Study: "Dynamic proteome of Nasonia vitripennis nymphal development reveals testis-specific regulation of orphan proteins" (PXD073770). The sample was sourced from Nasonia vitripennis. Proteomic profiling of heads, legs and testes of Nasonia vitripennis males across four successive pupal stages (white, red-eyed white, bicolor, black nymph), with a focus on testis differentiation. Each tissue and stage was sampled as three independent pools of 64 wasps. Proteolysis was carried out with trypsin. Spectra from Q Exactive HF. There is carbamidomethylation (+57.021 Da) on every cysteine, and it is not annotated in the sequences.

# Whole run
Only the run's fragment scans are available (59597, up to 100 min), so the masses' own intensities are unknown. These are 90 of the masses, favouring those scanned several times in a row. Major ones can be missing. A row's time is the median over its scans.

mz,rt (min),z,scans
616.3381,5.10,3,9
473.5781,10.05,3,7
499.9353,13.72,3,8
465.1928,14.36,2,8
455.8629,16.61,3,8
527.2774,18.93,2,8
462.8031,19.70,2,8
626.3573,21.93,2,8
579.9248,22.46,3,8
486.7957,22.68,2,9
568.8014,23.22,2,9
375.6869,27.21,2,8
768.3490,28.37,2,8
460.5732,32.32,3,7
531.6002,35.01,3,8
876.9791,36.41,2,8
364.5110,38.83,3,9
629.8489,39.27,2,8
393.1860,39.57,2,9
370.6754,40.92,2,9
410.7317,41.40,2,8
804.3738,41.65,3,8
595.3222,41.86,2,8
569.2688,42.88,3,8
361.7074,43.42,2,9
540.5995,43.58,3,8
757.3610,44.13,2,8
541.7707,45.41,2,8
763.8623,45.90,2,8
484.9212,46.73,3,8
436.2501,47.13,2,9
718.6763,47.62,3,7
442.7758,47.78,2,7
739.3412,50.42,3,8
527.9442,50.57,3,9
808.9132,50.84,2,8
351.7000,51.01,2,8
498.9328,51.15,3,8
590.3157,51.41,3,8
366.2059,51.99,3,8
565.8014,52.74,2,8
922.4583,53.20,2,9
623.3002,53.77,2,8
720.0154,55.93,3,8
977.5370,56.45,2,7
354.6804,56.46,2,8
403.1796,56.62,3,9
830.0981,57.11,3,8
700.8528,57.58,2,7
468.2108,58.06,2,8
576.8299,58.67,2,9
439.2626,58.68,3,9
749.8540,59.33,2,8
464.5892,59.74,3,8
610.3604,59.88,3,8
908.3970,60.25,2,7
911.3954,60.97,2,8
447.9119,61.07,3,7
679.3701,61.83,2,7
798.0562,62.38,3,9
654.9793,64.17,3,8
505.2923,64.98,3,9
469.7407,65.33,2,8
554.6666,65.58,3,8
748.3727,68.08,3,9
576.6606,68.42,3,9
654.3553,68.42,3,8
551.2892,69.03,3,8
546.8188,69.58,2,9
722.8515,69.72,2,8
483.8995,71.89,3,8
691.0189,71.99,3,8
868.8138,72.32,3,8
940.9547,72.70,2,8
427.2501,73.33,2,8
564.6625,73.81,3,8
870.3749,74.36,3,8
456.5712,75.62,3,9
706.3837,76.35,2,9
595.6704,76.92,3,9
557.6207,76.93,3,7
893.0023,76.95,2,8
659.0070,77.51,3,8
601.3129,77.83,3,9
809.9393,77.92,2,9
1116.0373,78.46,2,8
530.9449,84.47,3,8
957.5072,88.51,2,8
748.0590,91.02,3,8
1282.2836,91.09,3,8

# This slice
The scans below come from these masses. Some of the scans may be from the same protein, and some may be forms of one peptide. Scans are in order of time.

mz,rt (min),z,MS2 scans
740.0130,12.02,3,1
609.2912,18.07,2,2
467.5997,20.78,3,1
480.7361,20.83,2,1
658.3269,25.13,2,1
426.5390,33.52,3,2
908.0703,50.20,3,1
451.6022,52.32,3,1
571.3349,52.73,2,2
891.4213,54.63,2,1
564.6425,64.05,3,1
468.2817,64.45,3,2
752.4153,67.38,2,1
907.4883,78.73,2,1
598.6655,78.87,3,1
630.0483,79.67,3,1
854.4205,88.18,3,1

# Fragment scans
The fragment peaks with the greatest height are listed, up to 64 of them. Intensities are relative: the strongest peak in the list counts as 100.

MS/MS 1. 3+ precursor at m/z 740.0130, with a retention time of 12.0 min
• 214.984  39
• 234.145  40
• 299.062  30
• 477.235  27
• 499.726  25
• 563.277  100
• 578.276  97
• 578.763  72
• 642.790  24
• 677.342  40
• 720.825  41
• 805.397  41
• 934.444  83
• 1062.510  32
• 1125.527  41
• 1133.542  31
Possible peptides:
- HKDGKSEESSAQEQVTNESK (probable)
Explained peaks:
• 214.984  39 ?
• 234.145  40 y2
• 299.062  30 ?
• 477.235  27 y4
• 499.726  25 b9²⁺
• 563.277  100 ?
• 578.276  97 y5
• 578.763  72 b11²⁺
• 642.790  24 b12²⁺
• 677.342  40 y6
• 720.825  41 ?
• 805.397  41 y7
• 934.444  83 y8
• 1062.510  32 y9
• 1125.527  41 ?
• 1133.542  31 y10

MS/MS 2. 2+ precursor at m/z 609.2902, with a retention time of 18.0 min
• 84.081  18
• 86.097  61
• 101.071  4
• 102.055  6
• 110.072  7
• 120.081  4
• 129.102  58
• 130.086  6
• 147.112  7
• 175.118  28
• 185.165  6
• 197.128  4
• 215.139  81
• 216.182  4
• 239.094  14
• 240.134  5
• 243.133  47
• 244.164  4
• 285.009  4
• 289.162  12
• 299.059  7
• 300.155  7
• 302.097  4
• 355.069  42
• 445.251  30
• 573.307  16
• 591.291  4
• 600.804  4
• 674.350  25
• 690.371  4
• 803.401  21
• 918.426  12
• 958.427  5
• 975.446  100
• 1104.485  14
Possible peptides:
- LEGDETQGVNR (confident)
Explained peaks:
• 84.081  18 ?
• 86.097  61 L/I immonium
• 101.071  4 Q immonium
• 102.055  6 E immonium
• 110.072  7 ?
• 120.081  4 ?
• 129.102  58 ?
• 130.086  6 ?
• 147.112  7 ?
• 175.118  28 y1
• 185.165  6 ?
• 197.128  4 ?
• 215.139  81 a2
• 216.182  4 ?
• 239.094  14 ?
• 240.134  5 ?
• 243.133  47 b2
• 244.164  4 ?
• 285.009  4 ?
• 289.162  12 y2
• 299.059  7 ?
• 300.155  7 b3
• 302.097  4 int(EGD)
• 355.069  42 ?
• 445.251  30 y4
• 573.307  16 y5
• 591.291  4 ?
• 600.804  4 ?
• 674.350  25 y6
• 690.371  4 ?
• 803.401  21 y7
• 918.426  12 y8
• 958.427  5 y9-NH3
• 975.446  100 y9
• 1104.485  14 y10

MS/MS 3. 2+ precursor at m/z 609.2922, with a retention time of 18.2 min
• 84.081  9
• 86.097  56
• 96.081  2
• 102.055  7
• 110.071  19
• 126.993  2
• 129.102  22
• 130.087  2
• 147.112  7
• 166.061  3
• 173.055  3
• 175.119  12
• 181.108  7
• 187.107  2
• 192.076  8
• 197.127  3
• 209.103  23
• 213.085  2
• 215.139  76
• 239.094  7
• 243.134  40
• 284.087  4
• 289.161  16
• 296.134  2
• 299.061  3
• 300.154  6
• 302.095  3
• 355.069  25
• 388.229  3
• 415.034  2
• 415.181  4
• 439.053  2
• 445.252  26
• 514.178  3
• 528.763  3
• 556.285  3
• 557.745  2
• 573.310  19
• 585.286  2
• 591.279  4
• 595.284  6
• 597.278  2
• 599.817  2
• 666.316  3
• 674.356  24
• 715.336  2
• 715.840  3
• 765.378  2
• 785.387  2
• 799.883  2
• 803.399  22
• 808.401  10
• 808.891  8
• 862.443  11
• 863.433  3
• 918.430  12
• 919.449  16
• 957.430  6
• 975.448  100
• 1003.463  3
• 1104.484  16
Same precursor as scan 2 and at about the same time. Recurring here: scan 2's y2, y4, y5, y6, y7, y8, y9 and y10.
Possible peptides:
- LEGDETQGVNR (confident)
Explained peaks:
• 84.081  9 ?
• 86.097  56 L/I immonium
• 96.081  2 ?
• 102.055  7 E immonium
• 110.071  19 ?
• 126.993  2 ?
• 129.102  22 ?
• 130.087  2 ?
• 147.112  7 ?
• 166.061  3 ?
• 173.055  3 int(GD)
• 175.119  12 y1
• 181.108  7 ?
• 187.107  2 ?
• 192.076  8 ?
• 197.127  3 ?
• 209.103  23 ?
• 213.085  2 ?
• 215.139  76 a2
• 239.094  7 ?
• 243.134  40 b2
• 284.087  4 int(EGD-H2O)
• 289.161  16 y2
• 296.134  2 ?
• 299.061  3 ?
• 300.154  6 b3
• 302.095  3 int(EGD)
• 355.069  25 ?
• 388.229  3 y3
• 415.034  2 ?
• 415.181  4 b4
• 439.053  2 ?
• 445.252  26 y4
• 514.178  3 ?
• 528.763  3 ?
• 556.285  3 y5-NH3
• 557.745  2 ?
• 573.310  19 y5
• 585.286  2 ?
• 591.279  4 ?
• 595.284  6 ?
• 597.278  2 ?
• 599.817  2 ?
• 666.316  3 ?
• 674.356  24 y6
• 715.336  2 ?
• 715.840  3 ?
• 765.378  2 ?
• 785.387  2 y7-H2O
• 799.883  2 ?
• 803.399  22 y7
• 808.401  10 ?
• 808.891  8 ?
• 862.443  11 ?
• 863.433  3 ?
• 918.430  12 y8
• 919.449  16 ?
• 957.430  6 y9-H2O
• 975.448  100 y9
• 1003.463  3 ?
• 1104.484  16 y10

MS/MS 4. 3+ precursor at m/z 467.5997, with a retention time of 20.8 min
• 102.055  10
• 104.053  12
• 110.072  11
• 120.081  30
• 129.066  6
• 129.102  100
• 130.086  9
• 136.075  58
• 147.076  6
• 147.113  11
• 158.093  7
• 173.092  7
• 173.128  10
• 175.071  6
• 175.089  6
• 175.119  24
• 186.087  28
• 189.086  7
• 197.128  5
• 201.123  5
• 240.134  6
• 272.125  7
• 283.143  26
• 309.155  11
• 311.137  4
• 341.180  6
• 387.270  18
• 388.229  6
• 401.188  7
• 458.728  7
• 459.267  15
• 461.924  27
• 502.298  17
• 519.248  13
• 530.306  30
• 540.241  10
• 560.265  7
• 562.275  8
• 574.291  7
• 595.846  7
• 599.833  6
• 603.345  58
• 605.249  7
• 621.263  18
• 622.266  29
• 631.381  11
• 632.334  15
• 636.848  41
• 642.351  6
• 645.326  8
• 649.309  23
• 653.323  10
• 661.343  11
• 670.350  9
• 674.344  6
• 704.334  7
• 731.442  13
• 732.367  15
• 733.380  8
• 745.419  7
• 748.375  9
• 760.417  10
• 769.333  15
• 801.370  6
Possible peptides:
- KGQENLKTDLVR (confident)
Explained peaks:
• 102.055  10 E immonium
• 104.053  12 ?
• 110.072  11 ?
• 120.081  30 ?
• 129.066  6 ?
• 129.102  100 ?
• 130.086  9 ?
• 136.075  58 ?
• 147.076  6 ?
• 147.113  11 ?
• 158.093  7 y1-NH3
• 173.092  7 ?
• 173.128  10 ?
• 175.071  6 ?
• 175.089  6 ?
• 175.119  24 y1
• 186.087  28 ?
• 189.086  7 ?
• 197.128  5 ?
• 201.123  5 ?
• 240.134  6 ?
• 272.125  7 ?
• 283.143  26 ?
• 309.155  11 ?
• 311.137  4 ?
• 341.180  6 ?
• 387.270  18 y3
• 388.229  6 ?
• 401.188  7 ?
• 458.728  7 ?
• 459.267  15 ?
• 461.924  27 precursor-NH3³⁺
• 502.298  17 y4
• 519.248  13 ?
• 530.306  30 ?
• 540.241  10 b5-NH3
• 560.265  7 ?
• 562.275  8 ?
• 574.291  7 ?
• 595.846  7 ?
• 599.833  6 ?
• 603.345  58 y5
• 605.249  7 ?
• 621.263  18 ?
• 622.266  29 ?
• 631.381  11 ?
• 632.334  15 ?
• 636.848  41 y11²⁺
• 642.351  6 a6
• 645.326  8 ?
• 649.309  23 ?
• 653.323  10 b6-NH3
• 661.343  11 ?
• 670.350  9 b6
• 674.344  6 ?
• 704.334  7 ?
• 731.442  13 y6
• 732.367  15 ?
• 733.380  8 ?
• 745.419  7 ?
• 748.375  9 ?
• 760.417  10 ?
• 769.333  15 ?
• 801.370  6 ?

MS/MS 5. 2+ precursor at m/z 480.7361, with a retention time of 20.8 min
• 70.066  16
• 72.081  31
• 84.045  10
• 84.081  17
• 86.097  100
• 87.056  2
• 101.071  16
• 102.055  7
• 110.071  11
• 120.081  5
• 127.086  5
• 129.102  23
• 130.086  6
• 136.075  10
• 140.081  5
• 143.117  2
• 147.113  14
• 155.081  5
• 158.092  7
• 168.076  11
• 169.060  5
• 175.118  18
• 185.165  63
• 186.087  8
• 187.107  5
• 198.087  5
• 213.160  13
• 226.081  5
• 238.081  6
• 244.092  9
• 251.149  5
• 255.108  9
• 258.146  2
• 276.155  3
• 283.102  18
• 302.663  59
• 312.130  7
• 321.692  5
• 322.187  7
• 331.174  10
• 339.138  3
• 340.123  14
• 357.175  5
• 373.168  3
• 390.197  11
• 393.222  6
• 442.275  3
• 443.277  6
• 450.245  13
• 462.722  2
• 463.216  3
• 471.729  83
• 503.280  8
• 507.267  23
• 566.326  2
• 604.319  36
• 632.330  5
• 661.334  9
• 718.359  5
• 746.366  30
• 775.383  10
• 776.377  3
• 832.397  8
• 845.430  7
Possible peptides:
- QGGGGPGGAFR (confident)
Explained peaks:
• 70.066  16 P immonium
• 72.081  31 ?
• 84.045  10 Q-NH3 immonium
• 84.081  17 ?
• 86.097  100 ?
• 87.056  2 ?
• 101.071  16 a1
• 102.055  7 ?
• 110.071  11 ?
• 120.081  5 F immonium
• 127.086  5 int(GP-CO)
• 129.102  23 ?
• 130.086  6 ?
• 136.075  10 ?
• 140.081  5 ?
• 143.117  2 ?
• 147.113  14 ?
• 155.081  5 int(GP)
• 158.092  7 a2
• 168.076  11 b2-H2O
• 169.060  5 b2-NH3
• 175.118  18 y1
• 185.165  63 ?
• 186.087  8 b2
• 187.107  5 ?
• 198.087  5 ?
• 213.160  13 ?
• 226.081  5 b3-NH3
• 238.081  6 ?
• 244.092  9 ?
• 251.149  5 ?
• 255.108  9 ?
• 258.146  2 ?
• 276.155  3 ?
• 283.102  18 b4-NH3
• 302.663  59 y6²⁺
• 312.130  7 ?
• 321.692  5 ?
• 322.187  7 y2
• 331.174  10 y7²⁺
• 339.138  3 b5-H2O
• 340.123  14 b5-NH3
• 357.175  5 ?
• 373.168  3 ?
• 390.197  11 ?
• 393.222  6 y3
• 442.275  3 ?
• 443.277  6 ?
• 450.245  13 y4
• 462.722  2 ?
• 463.216  3 ?
• 471.729  83 precursor-H2O²⁺
• 503.280  8 ?
• 507.267  23 y5
• 566.326  2 ?
• 604.319  36 y6
• 632.330  5 ?
• 661.334  9 y7
• 718.359  5 y8
• 746.366  30 ?
• 775.383  10 y9
• 776.377  3 ?
• 832.397  8 y10
• 845.430  7 ?

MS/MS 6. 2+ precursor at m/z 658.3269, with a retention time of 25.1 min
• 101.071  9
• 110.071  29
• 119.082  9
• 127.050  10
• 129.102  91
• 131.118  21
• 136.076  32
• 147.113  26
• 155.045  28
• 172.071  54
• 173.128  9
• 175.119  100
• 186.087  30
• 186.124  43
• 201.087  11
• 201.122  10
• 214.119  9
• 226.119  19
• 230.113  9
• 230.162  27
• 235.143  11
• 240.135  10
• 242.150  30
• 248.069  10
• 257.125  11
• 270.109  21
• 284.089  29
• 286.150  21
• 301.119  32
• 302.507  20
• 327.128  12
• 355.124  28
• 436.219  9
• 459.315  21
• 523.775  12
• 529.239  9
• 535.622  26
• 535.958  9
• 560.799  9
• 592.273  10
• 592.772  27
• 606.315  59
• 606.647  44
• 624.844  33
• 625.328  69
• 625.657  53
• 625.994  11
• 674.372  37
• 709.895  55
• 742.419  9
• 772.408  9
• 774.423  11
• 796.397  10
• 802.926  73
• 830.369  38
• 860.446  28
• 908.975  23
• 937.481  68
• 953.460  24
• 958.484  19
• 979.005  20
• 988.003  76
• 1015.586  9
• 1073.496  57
Possible peptides: not identified

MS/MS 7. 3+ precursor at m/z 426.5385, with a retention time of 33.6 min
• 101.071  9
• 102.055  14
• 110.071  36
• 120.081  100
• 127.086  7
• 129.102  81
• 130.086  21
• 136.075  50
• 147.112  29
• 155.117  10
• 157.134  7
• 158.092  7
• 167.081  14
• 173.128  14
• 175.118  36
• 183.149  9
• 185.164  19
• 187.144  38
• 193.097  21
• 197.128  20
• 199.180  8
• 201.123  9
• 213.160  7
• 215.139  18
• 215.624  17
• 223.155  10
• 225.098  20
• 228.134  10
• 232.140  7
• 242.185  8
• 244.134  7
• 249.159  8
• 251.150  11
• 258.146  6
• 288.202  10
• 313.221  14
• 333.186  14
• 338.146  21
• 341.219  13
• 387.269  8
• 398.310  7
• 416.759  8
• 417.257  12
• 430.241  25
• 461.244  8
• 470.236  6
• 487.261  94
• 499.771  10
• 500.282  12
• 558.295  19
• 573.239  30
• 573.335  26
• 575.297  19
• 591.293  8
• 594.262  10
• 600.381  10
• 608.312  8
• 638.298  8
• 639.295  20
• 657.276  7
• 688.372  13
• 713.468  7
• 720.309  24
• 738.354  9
Possible peptides:
- SHSFNFAGPTGR (confident)
Explained peaks:
• 101.071  9 ?
• 102.055  14 ?
• 110.071  36 H immonium
• 120.081  100 F immonium
• 127.086  7 ?
• 129.102  81 ?
• 130.086  21 ?
• 136.075  50 ?
• 147.112  29 ?
• 155.117  10 ?
• 157.134  7 ?
• 158.092  7 y1-NH3
• 167.081  14 ?
• 173.128  14 ?
• 175.118  36 y1
• 183.149  9 ?
• 185.164  19 ?
• 187.144  38 ?
• 193.097  21 ?
• 197.128  20 ?
• 199.180  8 ?
• 201.123  9 ?
• 213.160  7 ?
• 215.139  18 ?
• 215.624  17 y4²⁺
• 223.155  10 ?
• 225.098  20 b2
• 228.134  10 ?
• 232.140  7 y2
• 242.185  8 ?
• 244.134  7 y5²⁺
• 249.159  8 ?
• 251.150  11 ?
• 258.146  6 ?
• 288.202  10 ?
• 313.221  14 ?
• 333.186  14 y3
• 338.146  21 ?
• 341.219  13 ?
• 387.269  8 ?
• 398.310  7 ?
• 416.759  8 ?
• 417.257  12 ?
• 430.241  25 y4
• 461.244  8 ?
• 470.236  6 y5-NH3
• 487.261  94 y5
• 499.771  10 ?
• 500.282  12 ?
• 558.295  19 y6
• 573.239  30 b5
• 573.335  26 ?
• 575.297  19 ?
• 591.293  8 ?
• 594.262  10 ?
• 600.381  10 ?
• 608.312  8 ?
• 638.298  8 ?
• 639.295  20 ?
• 657.276  7 ?
• 688.372  13 ?
• 713.468  7 ?
• 720.309  24 b6
• 738.354  9 ?

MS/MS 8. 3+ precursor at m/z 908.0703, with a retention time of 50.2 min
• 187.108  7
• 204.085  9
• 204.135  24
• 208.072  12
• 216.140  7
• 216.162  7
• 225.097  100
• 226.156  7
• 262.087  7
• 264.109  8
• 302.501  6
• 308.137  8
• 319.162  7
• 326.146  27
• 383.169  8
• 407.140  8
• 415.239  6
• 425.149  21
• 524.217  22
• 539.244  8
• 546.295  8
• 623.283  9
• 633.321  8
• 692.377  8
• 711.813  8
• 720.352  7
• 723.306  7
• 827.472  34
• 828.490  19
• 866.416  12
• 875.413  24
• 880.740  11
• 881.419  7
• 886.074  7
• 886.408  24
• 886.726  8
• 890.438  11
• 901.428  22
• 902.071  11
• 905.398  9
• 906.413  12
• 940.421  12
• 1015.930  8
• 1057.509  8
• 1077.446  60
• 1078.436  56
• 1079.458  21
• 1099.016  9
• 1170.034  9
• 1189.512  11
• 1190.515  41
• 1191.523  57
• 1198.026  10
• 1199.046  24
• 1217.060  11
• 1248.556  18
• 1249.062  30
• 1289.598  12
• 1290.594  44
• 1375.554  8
Possible peptides:
- SHTGPVLCLAM[+15.9949]DSNGSHCFSGGLDGK selected as M+2 (probable)
Explained peaks:
• 187.108  7 y2-NH3
• 204.085  9 ?
• 204.135  24 y2
• 208.072  12 ?
• 216.140  7 ?
• 216.162  7 ?
• 225.097  100 b2
• 226.156  7 ?
• 262.087  7 ?
• 264.109  8 ?
• 302.501  6 ?
• 308.137  8 b3-H2O
• 319.162  7 y3
• 326.146  27 b3
• 383.169  8 b4
• 407.140  8 ?
• 415.239  6 ?
• 425.149  21 ?
• 524.217  22 ?
• 539.244  8 y10²⁺
• 546.295  8 y6
• 623.283  9 ?
• 633.321  8 y7
• 692.377  8 b7
• 711.813  8 y14²⁺
• 720.352  7 ?
• 723.306  7 ?
• 827.472  34 ?
• 828.490  19 ?
• 866.416  12 ?
• 875.413  24 ?
• 880.740  11 ?
• 881.419  7 ?
• 886.074  7 precursor-CH4SO³⁺
• 886.408  24 precursor-CH4SO³⁺ isotope
• 886.726  8 ?
• 890.438  11 ?
• 901.428  22 ?
• 902.071  11 ?
• 905.398  9 ?
• 906.413  12 ?
• 940.421  12 y9
• 1015.930  8 ?
• 1057.509  8 ?
• 1077.446  60 ?
• 1078.436  56 ?
• 1079.458  21 ?
• 1099.016  9 ?
• 1170.034  9 ?
• 1189.512  11 y23-NH3²⁺
• 1190.515  41 ?
• 1191.523  57 ?
• 1198.026  10 y23²⁺
• 1199.046  24 ?
• 1217.060  11 ?
• 1248.556  18 y24²⁺
• 1249.062  30 y24²⁺ isotope
• 1289.598  12 ?
• 1290.594  44 ?
• 1375.554  8 ?

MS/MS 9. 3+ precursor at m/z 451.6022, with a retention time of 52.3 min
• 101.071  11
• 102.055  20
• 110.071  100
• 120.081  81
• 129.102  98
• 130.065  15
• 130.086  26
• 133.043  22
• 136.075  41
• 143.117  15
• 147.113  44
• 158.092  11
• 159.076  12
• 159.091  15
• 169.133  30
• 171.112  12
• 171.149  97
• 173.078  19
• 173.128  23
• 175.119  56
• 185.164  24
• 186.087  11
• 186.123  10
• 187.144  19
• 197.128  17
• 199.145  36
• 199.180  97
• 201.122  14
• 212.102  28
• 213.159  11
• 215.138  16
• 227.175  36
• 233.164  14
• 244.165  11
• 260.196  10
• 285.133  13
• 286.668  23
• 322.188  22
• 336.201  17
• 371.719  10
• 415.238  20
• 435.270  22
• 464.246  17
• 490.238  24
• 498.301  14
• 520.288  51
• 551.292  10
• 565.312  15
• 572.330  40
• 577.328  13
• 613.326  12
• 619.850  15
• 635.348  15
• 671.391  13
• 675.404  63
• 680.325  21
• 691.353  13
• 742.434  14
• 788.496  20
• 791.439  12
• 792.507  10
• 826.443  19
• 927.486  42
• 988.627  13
Possible peptides:
- VVLLTNVDHLTK selected as M+1 (confident)
Explained peaks:
• 101.071  11 ?
• 102.055  20 ?
• 110.071  100 H immonium
• 120.081  81 ?
• 129.102  98 y1-H2O
• 130.065  15 ?
• 130.086  26 y1-NH3
• 133.043  22 ?
• 136.075  41 ?
• 143.117  15 ?
• 147.113  44 y1
• 158.092  11 ?
• 159.076  12 ?
• 159.091  15 ?
• 169.133  30 ?
• 171.112  12 ?
• 171.149  97 a2
• 173.078  19 ?
• 173.128  23 ?
• 175.119  56 ?
• 185.164  24 ?
• 186.087  11 ?
• 186.123  10 ?
• 187.144  19 ?
• 197.128  17 ?
• 199.145  36 b2
• 199.180  97 ?
• 201.122  14 ?
• 212.102  28 ?
• 213.159  11 ?
• 215.138  16 ?
• 227.175  36 ?
• 233.164  14 ?
• 244.165  11 ?
• 260.196  10 ?
• 285.133  13 ?
• 286.668  23 ?
• 322.188  22 ?
• 336.201  17 ?
• 371.719  10 ?
• 415.238  20 ?
• 435.270  22 ?
• 464.246  17 y8²⁺
• 490.238  24 ?
• 498.301  14 y4
• 520.288  51 ?
• 551.292  10 ?
• 565.312  15 ?
• 572.330  40 ?
• 577.328  13 y10²⁺
• 613.326  12 y5
• 619.850  15 ?
• 635.348  15 ?
• 671.391  13 ?
• 675.404  63 ?
• 680.325  21 ?
• 691.353  13 ?
• 742.434  14 ?
• 788.496  20 ?
• 791.439  12 ?
• 792.507  10 ?
• 826.443  19 y7
• 927.486  42 y8
• 988.627  13 ?

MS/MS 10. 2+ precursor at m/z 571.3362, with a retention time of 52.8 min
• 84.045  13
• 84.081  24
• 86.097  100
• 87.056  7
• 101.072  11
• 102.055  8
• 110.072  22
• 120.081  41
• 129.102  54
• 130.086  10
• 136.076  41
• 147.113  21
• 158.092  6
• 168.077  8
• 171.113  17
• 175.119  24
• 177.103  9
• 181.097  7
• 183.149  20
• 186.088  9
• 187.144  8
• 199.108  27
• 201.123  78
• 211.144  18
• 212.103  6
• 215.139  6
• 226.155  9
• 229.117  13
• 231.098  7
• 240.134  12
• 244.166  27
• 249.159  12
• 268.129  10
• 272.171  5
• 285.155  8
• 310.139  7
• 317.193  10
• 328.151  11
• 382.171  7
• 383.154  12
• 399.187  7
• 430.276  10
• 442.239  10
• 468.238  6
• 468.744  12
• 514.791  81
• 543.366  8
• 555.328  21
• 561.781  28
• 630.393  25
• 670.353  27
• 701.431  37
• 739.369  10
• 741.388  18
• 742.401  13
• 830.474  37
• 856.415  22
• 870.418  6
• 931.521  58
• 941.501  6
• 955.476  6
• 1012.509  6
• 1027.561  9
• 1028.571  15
Possible peptides:
- IPTEASLIAAR (probable)
Explained peaks:
• 84.045  13 E-H2O immonium
• 84.081  24 ?
• 86.097  100 L/I immonium
• 87.056  7 ?
• 101.072  11 ?
• 102.055  8 E immonium
• 110.072  22 ?
• 120.081  41 ?
• 129.102  54 ?
• 130.086  10 ?
• 136.076  41 ?
• 147.113  21 ?
• 158.092  6 y1-NH3
• 168.077  8 ?
• 171.113  17 ?
• 175.119  24 y1
• 177.103  9 ?
• 181.097  7 ?
• 183.149  20 a2
• 186.088  9 ?
• 187.144  8 ?
• 199.108  27 ?
• 201.123  78 ?
• 211.144  18 b2
• 212.103  6 ?
• 215.139  6 ?
• 226.155  9 ?
• 229.117  13 ?
• 231.098  7 ?
• 240.134  12 ?
• 244.166  27 ?
• 249.159  12 ?
• 268.129  10 ?
• 272.171  5 ?
• 285.155  8 ?
• 310.139  7 int(PTE-H2O)
• 317.193  10 y3
• 328.151  11 int(PTE)
• 382.171  7 ?
• 383.154  12 ?
• 399.187  7 int(PTEA)
• 430.276  10 y4
• 442.239  10 ?
• 468.238  6 ?
• 468.744  12 ?
• 514.791  81 y10²⁺
• 543.366  8 y5
• 555.328  21 ?
• 561.781  28 ?
• 630.393  25 y6
• 670.353  27 ?
• 701.431  37 y7
• 739.369  10 ?
• 741.388  18 ?
• 742.401  13 ?
• 830.474  37 y8
• 856.415  22 ?
• 870.418  6 ?
• 931.521  58 y9
• 941.501  6 ?
• 955.476  6 ?
• 1012.509  6 ?
• 1027.561  9 ?
• 1028.571  15 y10

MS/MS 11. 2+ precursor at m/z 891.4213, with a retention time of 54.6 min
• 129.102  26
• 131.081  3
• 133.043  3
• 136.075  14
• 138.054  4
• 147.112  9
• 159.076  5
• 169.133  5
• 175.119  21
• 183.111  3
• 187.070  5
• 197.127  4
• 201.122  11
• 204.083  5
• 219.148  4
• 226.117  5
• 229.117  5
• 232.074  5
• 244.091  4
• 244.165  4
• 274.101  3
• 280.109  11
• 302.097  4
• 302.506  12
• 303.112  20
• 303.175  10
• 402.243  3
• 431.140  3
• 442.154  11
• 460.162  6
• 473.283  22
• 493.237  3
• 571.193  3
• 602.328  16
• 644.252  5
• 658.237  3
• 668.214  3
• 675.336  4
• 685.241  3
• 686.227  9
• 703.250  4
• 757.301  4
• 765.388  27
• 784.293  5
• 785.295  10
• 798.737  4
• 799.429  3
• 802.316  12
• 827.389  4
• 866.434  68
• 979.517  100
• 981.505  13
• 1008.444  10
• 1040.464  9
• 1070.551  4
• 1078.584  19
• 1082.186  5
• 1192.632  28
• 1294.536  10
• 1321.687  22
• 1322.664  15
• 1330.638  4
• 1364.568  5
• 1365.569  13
Possible peptides:
- SADGEENVLTYEAVQR selected as M+1 (confident)
Explained peaks:
• 129.102  26 ?
• 131.081  3 a2
• 133.043  3 ?
• 136.075  14 Y immonium
• 138.054  4 ?
• 147.112  9 ?
• 159.076  5 b2
• 169.133  5 ?
• 175.119  21 y1
• 183.111  3 ?
• 187.070  5 int(AD)
• 197.127  4 ?
• 201.122  11 ?
• 204.083  5 ?
• 219.148  4 ?
• 226.117  5 ?
• 229.117  5 ?
• 232.074  5 ?
• 244.091  4 int(EN)
• 244.165  4 ?
• 274.101  3 b3
• 280.109  11 ?
• 302.097  4 int(DGE)
• 302.506  12 ?
• 303.112  20 ?
• 303.175  10 y2
• 402.243  3 y3
• 431.140  3 int(DGEE)
• 442.154  11 b5-H2O
• 460.162  6 b5
• 473.283  22 y4
• 493.237  3 ?
• 571.193  3 b6-H2O
• 602.328  16 y5
• 644.252  5 ?
• 658.237  3 ?
• 668.214  3 ?
• 675.336  4 ?
• 685.241  3 b7-H2O
• 686.227  9 b7-NH3
• 703.250  4 b7
• 757.301  4 ?
• 765.388  27 y6
• 784.293  5 ?
• 785.295  10 b8-NH3
• 798.737  4 ?
• 799.429  3 ?
• 802.316  12 b8
• 827.389  4 ?
• 866.434  68 y7
• 979.517  100 y8
• 981.505  13 ?
• 1008.444  10 ?
• 1040.464  9 ?
• 1070.551  4 ?
• 1078.584  19 y9
• 1082.186  5 ?
• 1192.632  28 y10
• 1294.536  10 ?
• 1321.687  22 y11
• 1322.664  15 ?
• 1330.638  4 ?
• 1364.568  5 ?
• 1365.569  13 ?

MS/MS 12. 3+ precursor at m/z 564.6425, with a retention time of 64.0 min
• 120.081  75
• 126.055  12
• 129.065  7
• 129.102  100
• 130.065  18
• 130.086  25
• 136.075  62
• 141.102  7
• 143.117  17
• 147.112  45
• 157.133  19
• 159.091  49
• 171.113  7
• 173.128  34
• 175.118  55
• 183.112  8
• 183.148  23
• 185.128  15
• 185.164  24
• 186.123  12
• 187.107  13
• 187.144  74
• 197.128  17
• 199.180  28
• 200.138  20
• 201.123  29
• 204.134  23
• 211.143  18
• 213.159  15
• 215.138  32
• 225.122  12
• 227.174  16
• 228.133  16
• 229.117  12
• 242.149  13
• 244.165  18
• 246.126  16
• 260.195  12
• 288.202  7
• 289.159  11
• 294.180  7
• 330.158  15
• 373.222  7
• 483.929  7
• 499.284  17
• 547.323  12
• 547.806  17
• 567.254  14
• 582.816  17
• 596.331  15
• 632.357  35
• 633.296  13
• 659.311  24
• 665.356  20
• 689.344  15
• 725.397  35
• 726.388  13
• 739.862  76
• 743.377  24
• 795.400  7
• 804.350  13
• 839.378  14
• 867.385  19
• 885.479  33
Possible peptides:
- [+42.0106]-SLWVDKYRPTSLGK (probable)
Explained peaks:
• 120.081  75 ?
• 126.055  12 ?
• 129.065  7 ?
• 129.102  100 y1-H2O
• 130.065  18 ?
• 130.086  25 y1-NH3
• 136.075  62 Y immonium
• 141.102  7 ?
• 143.117  17 ?
• 147.112  45 y1
• 157.133  19 ?
• 159.091  49 W immonium
• 171.113  7 ?
• 173.128  34 ?
• 175.118  55 ?
• 183.112  8 ?
• 183.148  23 ?
• 185.128  15 ?
• 185.164  24 ?
• 186.123  12 y2-H2O
• 187.107  13 y2-NH3
• 187.144  74 ?
• 197.128  17 ?
• 199.180  28 ?
• 200.138  20 ?
• 201.123  29 ?
• 204.134  23 y2
• 211.143  18 ?
• 213.159  15 ?
• 215.138  32 a2
• 225.122  12 b2-H2O
• 227.174  16 ?
• 228.133  16 ?
• 229.117  12 ?
• 242.149  13 ?
• 244.165  18 ?
• 246.126  16 ?
• 260.195  12 ?
• 288.202  7 ?
• 289.159  11 ?
• 294.180  7 ?
• 330.158  15 ?
• 373.222  7 ?
• 483.929  7 y12³⁺
• 499.284  17 ?
• 547.323  12 ?
• 547.806  17 ?
• 567.254  14 ?
• 582.816  17 y10²⁺
• 596.331  15 ?
• 632.357  35 y11²⁺
• 633.296  13 ?
• 659.311  24 ?
• 665.356  20 ?
• 689.344  15 ?
• 725.397  35 y12²⁺
• 726.388  13 ?
• 739.862  76 ?
• 743.377  24 ?
• 795.400  7 ?
• 804.350  13 ?
• 839.378  14 ?
• 867.385  19 ?
• 885.479  33 ?

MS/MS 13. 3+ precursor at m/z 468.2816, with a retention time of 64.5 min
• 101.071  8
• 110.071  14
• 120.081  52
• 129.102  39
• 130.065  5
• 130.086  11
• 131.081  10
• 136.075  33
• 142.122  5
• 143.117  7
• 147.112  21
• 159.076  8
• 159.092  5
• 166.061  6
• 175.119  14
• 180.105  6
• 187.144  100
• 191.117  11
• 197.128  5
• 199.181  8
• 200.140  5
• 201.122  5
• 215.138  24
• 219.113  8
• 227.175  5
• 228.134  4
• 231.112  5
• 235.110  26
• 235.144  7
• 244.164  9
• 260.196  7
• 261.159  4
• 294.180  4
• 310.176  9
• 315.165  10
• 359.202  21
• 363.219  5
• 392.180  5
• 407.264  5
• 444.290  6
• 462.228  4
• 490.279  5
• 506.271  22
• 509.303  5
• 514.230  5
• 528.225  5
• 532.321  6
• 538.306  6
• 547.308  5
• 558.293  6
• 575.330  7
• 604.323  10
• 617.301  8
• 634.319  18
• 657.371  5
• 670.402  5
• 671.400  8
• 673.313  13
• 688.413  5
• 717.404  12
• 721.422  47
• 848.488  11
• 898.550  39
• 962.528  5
Possible peptides:
- ITILNPLKSEFK (confident)
Explained peaks:
• 101.071  8 ?
• 110.071  14 ?
• 120.081  52 F immonium
• 129.102  39 y1-H2O
• 130.065  5 ?
• 130.086  11 y1-NH3
• 131.081  10 ?
• 136.075  33 ?
• 142.122  5 ?
• 143.117  7 ?
• 147.112  21 y1
• 159.076  8 ?
• 159.092  5 ?
• 166.061  6 ?
• 175.119  14 ?
• 180.105  6 ?
• 187.144  100 a2
• 191.117  11 ?
• 197.128  5 b2-H2O
• 199.181  8 ?
• 200.140  5 ?
• 201.122  5 ?
• 215.138  24 b2
• 219.113  8 ?
• 227.175  5 ?
• 228.134  4 ?
• 231.112  5 ?
• 235.110  26 ?
• 235.144  7 ?
• 244.164  9 ?
• 260.196  7 ?
• 261.159  4 ?
• 294.180  4 y2
• 310.176  9 ?
• 315.165  10 ?
• 359.202  21 ?
• 363.219  5 ?
• 392.180  5 ?
• 407.264  5 ?
• 444.290  6 ?
• 462.228  4 ?
• 490.279  5 ?
• 506.271  22 ?
• 509.303  5 ?
• 514.230  5 ?
• 528.225  5 ?
• 532.321  6 ?
• 538.306  6 y9²⁺
• 547.308  5 ?
• 558.293  6 ?
• 575.330  7 ?
• 604.323  10 ?
• 617.301  8 ?
• 634.319  18 ?
• 657.371  5 ?
• 670.402  5 ?
• 671.400  8 ?
• 673.313  13 ?
• 688.413  5 ?
• 717.404  12 ?
• 721.422  47 ?
• 848.488  11 y7
• 898.550  39 ?
• 962.528  5 y8

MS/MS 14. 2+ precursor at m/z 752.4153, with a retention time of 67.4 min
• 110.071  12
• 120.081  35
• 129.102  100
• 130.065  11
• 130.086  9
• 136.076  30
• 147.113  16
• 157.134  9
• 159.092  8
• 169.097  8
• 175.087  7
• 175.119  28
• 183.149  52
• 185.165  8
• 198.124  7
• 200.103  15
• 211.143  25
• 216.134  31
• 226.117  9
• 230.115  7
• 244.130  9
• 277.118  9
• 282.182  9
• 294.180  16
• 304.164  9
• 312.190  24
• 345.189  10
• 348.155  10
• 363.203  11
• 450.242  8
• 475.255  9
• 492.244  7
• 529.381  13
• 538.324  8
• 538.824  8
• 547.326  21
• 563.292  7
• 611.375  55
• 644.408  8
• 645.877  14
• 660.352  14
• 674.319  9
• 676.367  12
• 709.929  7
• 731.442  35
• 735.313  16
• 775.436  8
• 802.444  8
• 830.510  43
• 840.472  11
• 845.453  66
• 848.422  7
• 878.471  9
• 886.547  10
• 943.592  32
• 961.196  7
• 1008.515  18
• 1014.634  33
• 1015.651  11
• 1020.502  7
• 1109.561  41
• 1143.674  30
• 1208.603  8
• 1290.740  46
Possible peptides:
- LAPITYPQGLTMAK (confident)
Explained peaks:
• 110.071  12 ?
• 120.081  35 ?
• 129.102  100 y1-H2O
• 130.065  11 ?
• 130.086  9 y1-NH3
• 136.076  30 Y immonium
• 147.113  16 y1
• 157.134  9 a2
• 159.092  8 ?
• 169.097  8 ?
• 175.087  7 ?
• 175.119  28 ?
• 183.149  52 ?
• 185.165  8 ?
• 198.124  7 ?
• 200.103  15 ?
• 211.143  25 ?
• 216.134  31 ?
• 226.117  9 ?
• 230.115  7 ?
• 244.130  9 ?
• 277.118  9 ?
• 282.182  9 b3
• 294.180  16 ?
• 304.164  9 ?
• 312.190  24 ?
• 345.189  10 ?
• 348.155  10 ?
• 363.203  11 ?
• 450.242  8 y4
• 475.255  9 ?
• 492.244  7 ?
• 529.381  13 ?
• 538.324  8 ?
• 538.824  8 ?
• 547.326  21 ?
• 563.292  7 ?
• 611.375  55 ?
• 644.408  8 ?
• 645.877  14 ?
• 660.352  14 y12²⁺
• 674.319  9 ?
• 676.367  12 ?
• 709.929  7 ?
• 731.442  35 ?
• 735.313  16 ?
• 775.436  8 ?
• 802.444  8 ?
• 830.510  43 ?
• 840.472  11 ?
• 845.453  66 y8
• 848.422  7 ?
• 878.471  9 ?
• 886.547  10 ?
• 943.592  32 ?
• 961.196  7 ?
• 1008.515  18 y9
• 1014.634  33 ?
• 1015.651  11 ?
• 1020.502  7 ?
• 1109.561  41 y10
• 1143.674  30 ?
• 1208.603  8 ?
• 1290.740  46 ?

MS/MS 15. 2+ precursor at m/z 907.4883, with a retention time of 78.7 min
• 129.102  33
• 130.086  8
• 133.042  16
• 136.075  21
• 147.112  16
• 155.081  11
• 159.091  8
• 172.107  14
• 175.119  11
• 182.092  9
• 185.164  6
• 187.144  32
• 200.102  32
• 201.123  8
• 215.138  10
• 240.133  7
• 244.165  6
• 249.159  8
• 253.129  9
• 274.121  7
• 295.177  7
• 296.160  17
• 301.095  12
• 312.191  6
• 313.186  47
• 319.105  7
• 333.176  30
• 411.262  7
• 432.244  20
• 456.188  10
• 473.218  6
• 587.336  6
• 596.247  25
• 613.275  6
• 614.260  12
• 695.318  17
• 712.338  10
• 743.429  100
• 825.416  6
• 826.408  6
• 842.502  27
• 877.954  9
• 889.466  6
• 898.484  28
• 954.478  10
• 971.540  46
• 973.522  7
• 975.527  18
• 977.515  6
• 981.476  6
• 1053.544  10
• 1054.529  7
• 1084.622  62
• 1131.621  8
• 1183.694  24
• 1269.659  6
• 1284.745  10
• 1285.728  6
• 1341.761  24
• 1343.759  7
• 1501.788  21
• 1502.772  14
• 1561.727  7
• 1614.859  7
Possible peptides:
- QALCGTVIEVPTLVGEK (confident)
Explained peaks:
• 129.102  33 y1-H2O
• 130.086  8 y1-NH3
• 133.042  16 C(cam) immonium
• 136.075  21 ?
• 147.112  16 y1
• 155.081  11 ?
• 159.091  8 ?
• 172.107  14 a2
• 175.119  11 ?
• 182.092  9 b2-H2O
• 185.164  6 ?
• 187.144  32 int(TL-CO)
• 200.102  32 b2
• 201.123  8 int(TV)
• 215.138  10 int(TL)
• 240.133  7 ?
• 244.165  6 ?
• 249.159  8 ?
• 253.129  9 ?
• 274.121  7 int(LC)
• 295.177  7 b3-H2O
• 296.160  17 b3-NH3
• 301.095  12 int(CGT-H2O)
• 312.191  6 int(PTL)
• 313.186  47 b3
• 319.105  7 int(CGT)
• 333.176  30 y3
• 411.262  7 int(VPTL)
• 432.244  20 y4
• 456.188  10 b4-NH3
• 473.218  6 b4
• 587.336  6 ?
• 596.247  25 ?
• 613.275  6 b6-H2O
• 614.260  12 b6-NH3
• 695.318  17 ?
• 712.338  10 b7-H2O
• 743.429  100 y7
• 825.416  6 ?
• 826.408  6 b8-NH3
• 842.502  27 y8
• 877.954  9 ?
• 889.466  6 ?
• 898.484  28 precursor-H2O²⁺
• 954.478  10 b9-H2O
• 971.540  46 y9
• 973.522  7 ?
• 975.527  18 ?
• 977.515  6 ?
• 981.476  6 ?
• 1053.544  10 b10-H2O
• 1054.529  7 b10-NH3
• 1084.622  62 y10
• 1131.621  8 ?
• 1183.694  24 y11
• 1269.659  6 b12
• 1284.745  10 y12
• 1285.728  6 ?
• 1341.761  24 y13
• 1343.759  7 ?
• 1501.788  21 y14
• 1502.772  14 ?
• 1561.727  7 ?
• 1614.859  7 y15

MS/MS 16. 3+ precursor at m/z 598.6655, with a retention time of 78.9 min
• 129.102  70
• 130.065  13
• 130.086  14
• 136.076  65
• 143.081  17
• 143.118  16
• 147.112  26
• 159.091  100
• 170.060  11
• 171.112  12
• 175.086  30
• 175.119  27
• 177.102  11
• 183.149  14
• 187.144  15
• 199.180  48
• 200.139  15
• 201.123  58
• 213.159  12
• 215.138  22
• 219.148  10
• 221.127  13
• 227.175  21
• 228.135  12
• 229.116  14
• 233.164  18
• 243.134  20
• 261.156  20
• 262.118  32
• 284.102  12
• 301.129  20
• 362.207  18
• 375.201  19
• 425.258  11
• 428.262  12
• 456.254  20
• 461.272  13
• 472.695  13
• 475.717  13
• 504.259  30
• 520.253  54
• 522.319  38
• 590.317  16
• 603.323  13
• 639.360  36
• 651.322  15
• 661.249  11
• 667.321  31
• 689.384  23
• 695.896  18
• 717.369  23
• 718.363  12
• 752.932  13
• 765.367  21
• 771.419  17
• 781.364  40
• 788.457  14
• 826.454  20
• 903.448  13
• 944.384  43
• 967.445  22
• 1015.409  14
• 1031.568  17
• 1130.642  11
Possible peptides:
- AAFNIFVDKVVEVTNK (confident)
Explained peaks:
• 129.102  70 y1-H2O
• 130.065  13 ?
• 130.086  14 y1-NH3
• 136.076  65 ?
• 143.081  17 b2
• 143.118  16 ?
• 147.112  26 y1
• 159.091  100 ?
• 170.060  11 ?
• 171.112  12 ?
• 175.086  30 ?
• 175.119  27 ?
• 177.102  11 ?
• 183.149  14 ?
• 187.144  15 ?
• 199.180  48 ?
• 200.139  15 ?
• 201.123  58 ?
• 213.159  12 ?
• 215.138  22 ?
• 219.148  10 ?
• 221.127  13 ?
• 227.175  21 ?
• 228.135  12 ?
• 229.116  14 ?
• 233.164  18 ?
• 243.134  20 ?
• 261.156  20 y2
• 262.118  32 ?
• 284.102  12 ?
• 301.129  20 ?
• 362.207  18 y3
• 375.201  19 ?
• 425.258  11 ?
• 428.262  12 ?
• 456.254  20 ?
• 461.272  13 y4
• 472.695  13 ?
• 475.717  13 ?
• 504.259  30 ?
• 520.253  54 ?
• 522.319  38 ?
• 590.317  16 y5
• 603.323  13 ?
• 639.360  36 y11²⁺
• 651.322  15 ?
• 661.249  11 ?
• 667.321  31 ?
• 689.384  23 y6
• 695.896  18 y12²⁺
• 717.369  23 ?
• 718.363  12 ?
• 752.932  13 y13²⁺
• 765.367  21 ?
• 771.419  17 y7-NH3
• 781.364  40 ?
• 788.457  14 y7
• 826.454  20 y14²⁺
• 903.448  13 ?
• 944.384  43 ?
• 967.445  22 ?
• 1015.409  14 ?
• 1031.568  17 y9
• 1130.642  11 y10

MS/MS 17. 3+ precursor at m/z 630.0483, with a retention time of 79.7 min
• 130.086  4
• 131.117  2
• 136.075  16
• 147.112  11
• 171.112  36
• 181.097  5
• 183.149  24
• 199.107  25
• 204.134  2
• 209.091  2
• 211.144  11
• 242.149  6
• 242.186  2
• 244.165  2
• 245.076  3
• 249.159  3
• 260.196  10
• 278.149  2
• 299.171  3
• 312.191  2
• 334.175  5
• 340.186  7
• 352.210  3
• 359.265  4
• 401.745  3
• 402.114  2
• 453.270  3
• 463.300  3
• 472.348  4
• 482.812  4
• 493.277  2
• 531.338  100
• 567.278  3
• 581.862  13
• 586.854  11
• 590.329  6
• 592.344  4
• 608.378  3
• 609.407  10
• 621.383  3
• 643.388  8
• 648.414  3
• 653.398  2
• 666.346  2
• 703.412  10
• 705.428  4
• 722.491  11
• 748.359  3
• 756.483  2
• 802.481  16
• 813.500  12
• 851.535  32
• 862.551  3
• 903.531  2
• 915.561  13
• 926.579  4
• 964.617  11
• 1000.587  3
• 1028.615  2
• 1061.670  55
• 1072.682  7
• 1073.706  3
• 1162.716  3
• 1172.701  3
Possible peptides:
- LQVAQLYPITIYIKPK (probable)
Explained peaks:
• 130.086  4 y1-NH3
• 131.117  2 ?
• 136.075  16 Y immonium
• 147.112  11 y1
• 171.112  36 ?
• 181.097  5 ?
• 183.149  24 ?
• 199.107  25 ?
• 204.134  2 ?
• 209.091  2 ?
• 211.144  11 ?
• 242.149  6 b2
• 242.186  2 ?
• 244.165  2 y2
• 245.076  3 ?
• 249.159  3 ?
• 260.196  10 ?
• 278.149  2 ?
• 299.171  3 ?
• 312.191  2 ?
• 334.175  5 ?
• 340.186  7 ?
• 352.210  3 ?
• 359.265  4 ?
• 401.745  3 ?
• 402.114  2 ?
• 453.270  3 ?
• 463.300  3 ?
• 472.348  4 ?
• 482.812  4 ?
• 493.277  2 ?
• 531.338  100 ?
• 567.278  3 ?
• 581.862  13 ?
• 586.854  11 ?
• 590.329  6 ?
• 592.344  4 ?
• 608.378  3 ?
• 609.407  10 ?
• 621.383  3 ?
• 643.388  8 ?
• 648.414  3 y5
• 653.398  2 b6
• 666.346  2 ?
• 703.412  10 ?
• 705.428  4 ?
• 722.491  11 ?
• 748.359  3 ?
• 756.483  2 ?
• 802.481  16 ?
• 813.500  12 ?
• 851.535  32 ?
• 862.551  3 y7
• 903.531  2 ?
• 915.561  13 ?
• 926.579  4 ?
• 964.617  11 ?
• 1000.587  3 ?
• 1028.615  2 ?
• 1061.670  55 ?
• 1072.682  7 y9
• 1073.706  3 ?
• 1162.716  3 ?
• 1172.701  3 ?
Further peaks fit a co-eluting peptide: IGYLGIGQIIGR [z=2] - 171.112 is b2, 334.175 is b3, 643.388 is y6, 813.500 is y8, 926.579 is y9, 1028.615 is b10

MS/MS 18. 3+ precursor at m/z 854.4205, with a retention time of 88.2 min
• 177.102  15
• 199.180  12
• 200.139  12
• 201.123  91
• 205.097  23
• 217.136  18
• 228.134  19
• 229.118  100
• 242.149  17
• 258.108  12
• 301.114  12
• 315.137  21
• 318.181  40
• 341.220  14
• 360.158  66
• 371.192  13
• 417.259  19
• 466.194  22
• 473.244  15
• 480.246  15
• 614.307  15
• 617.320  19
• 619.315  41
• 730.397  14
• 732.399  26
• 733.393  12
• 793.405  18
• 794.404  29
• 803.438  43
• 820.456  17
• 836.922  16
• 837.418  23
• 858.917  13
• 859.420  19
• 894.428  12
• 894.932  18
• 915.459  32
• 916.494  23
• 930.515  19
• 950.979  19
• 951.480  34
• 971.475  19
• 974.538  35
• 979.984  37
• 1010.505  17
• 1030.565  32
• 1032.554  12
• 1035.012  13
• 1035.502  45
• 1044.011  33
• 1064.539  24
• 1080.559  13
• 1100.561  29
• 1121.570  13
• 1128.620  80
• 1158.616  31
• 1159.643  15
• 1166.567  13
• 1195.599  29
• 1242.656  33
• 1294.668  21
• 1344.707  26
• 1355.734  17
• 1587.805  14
Possible peptides: no confident match

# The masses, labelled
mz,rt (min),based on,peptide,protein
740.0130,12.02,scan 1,HKDGKSEESSAQEQVTNESK,Uncharacterized protein (A0A7M7QPD5)
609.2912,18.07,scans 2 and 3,LEGDETQGVNR,Striatin N-terminal domain-containing protein (A0A7M7LUL4)
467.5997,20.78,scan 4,KGQENLKTDLVR,Striatin N-terminal domain-containing protein (A0A7M7LUL4)
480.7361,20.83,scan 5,QGGGGPGGAFR,J domain-containing protein (A0A7M7IRE2)
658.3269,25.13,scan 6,unlabelled,-
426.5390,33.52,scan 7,SHSFNFAGPTGR,J domain-containing protein (A0A7M7IRE2)
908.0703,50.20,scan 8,SHTGPVLCLAM[+15.9949]DSNGSHCFSGGLDGK selected as M+2,Striatin N-terminal domain-containing protein (A0A7M7LUL4)
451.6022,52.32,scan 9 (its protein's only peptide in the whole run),VVLLTNVDHLTK selected as M+1,Replication factor C subunit 3 (A0A7M7G2T2) (rests on one peptide)
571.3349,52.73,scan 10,IPTEASLIAAR,Peptidoglycan-recognition protein (A0A7M7Q2G1)
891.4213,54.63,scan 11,SADGEENVLTYEAVQR selected as M+1,Uncharacterized protein (A0A7M7QPD5)
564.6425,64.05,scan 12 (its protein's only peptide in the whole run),[+42.0106]-SLWVDKYRPTSLGK,Replication factor C subunit 3 (A0A7M7G2T2) (rests on one peptide)
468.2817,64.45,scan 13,ITILNPLKSEFK,Uncharacterized protein (A0A7M7HB51)
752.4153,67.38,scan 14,LAPITYPQGLTMAK,Ras-related protein Rac1 (A0A7M7QIE6)
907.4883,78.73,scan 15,QALCGTVIEVPTLVGEK,J domain-containing protein (A0A7M7IRE2)
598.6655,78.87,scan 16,AAFNIFVDKVVEVTNK,Uncharacterized protein (A0A7M7HB51)
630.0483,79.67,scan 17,LQVAQLYPITIYIKPK,Uncharacterized protein (A0A7M7QPD5)
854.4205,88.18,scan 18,unlabelled,-

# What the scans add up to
- Scans 1, 11 and 17: 3 peptides of Uncharacterized protein (100123718, A0A7M7QPD5). These scans cover residues 122-141, 144-159 and 269-284 of its 356 residues.
- Scans 2, 3, 4 and 8: 3 peptides of Striatin N-terminal domain-containing protein (A0A7M7LUL4). These scans cover residues 123-134, 487-512 and 624-634 of its 745 residues.
- Scans 5, 7 and 15: 3 peptides of J domain-containing protein (A0A7M7IRE2). These scans cover residues 152-174 and 285-301 of its 362 residues.
- Scans 9 and 12: 2 peptides of Replication factor C subunit 3 (A0A7M7G2T2). These scans cover residues 2-15 and 131-142 of its 355 residues.
- Scans 13 and 16: 2 peptides of Uncharacterized protein (A0A7M7HB51). These scans cover residues 107-118 and 236-251 of its 431 residues.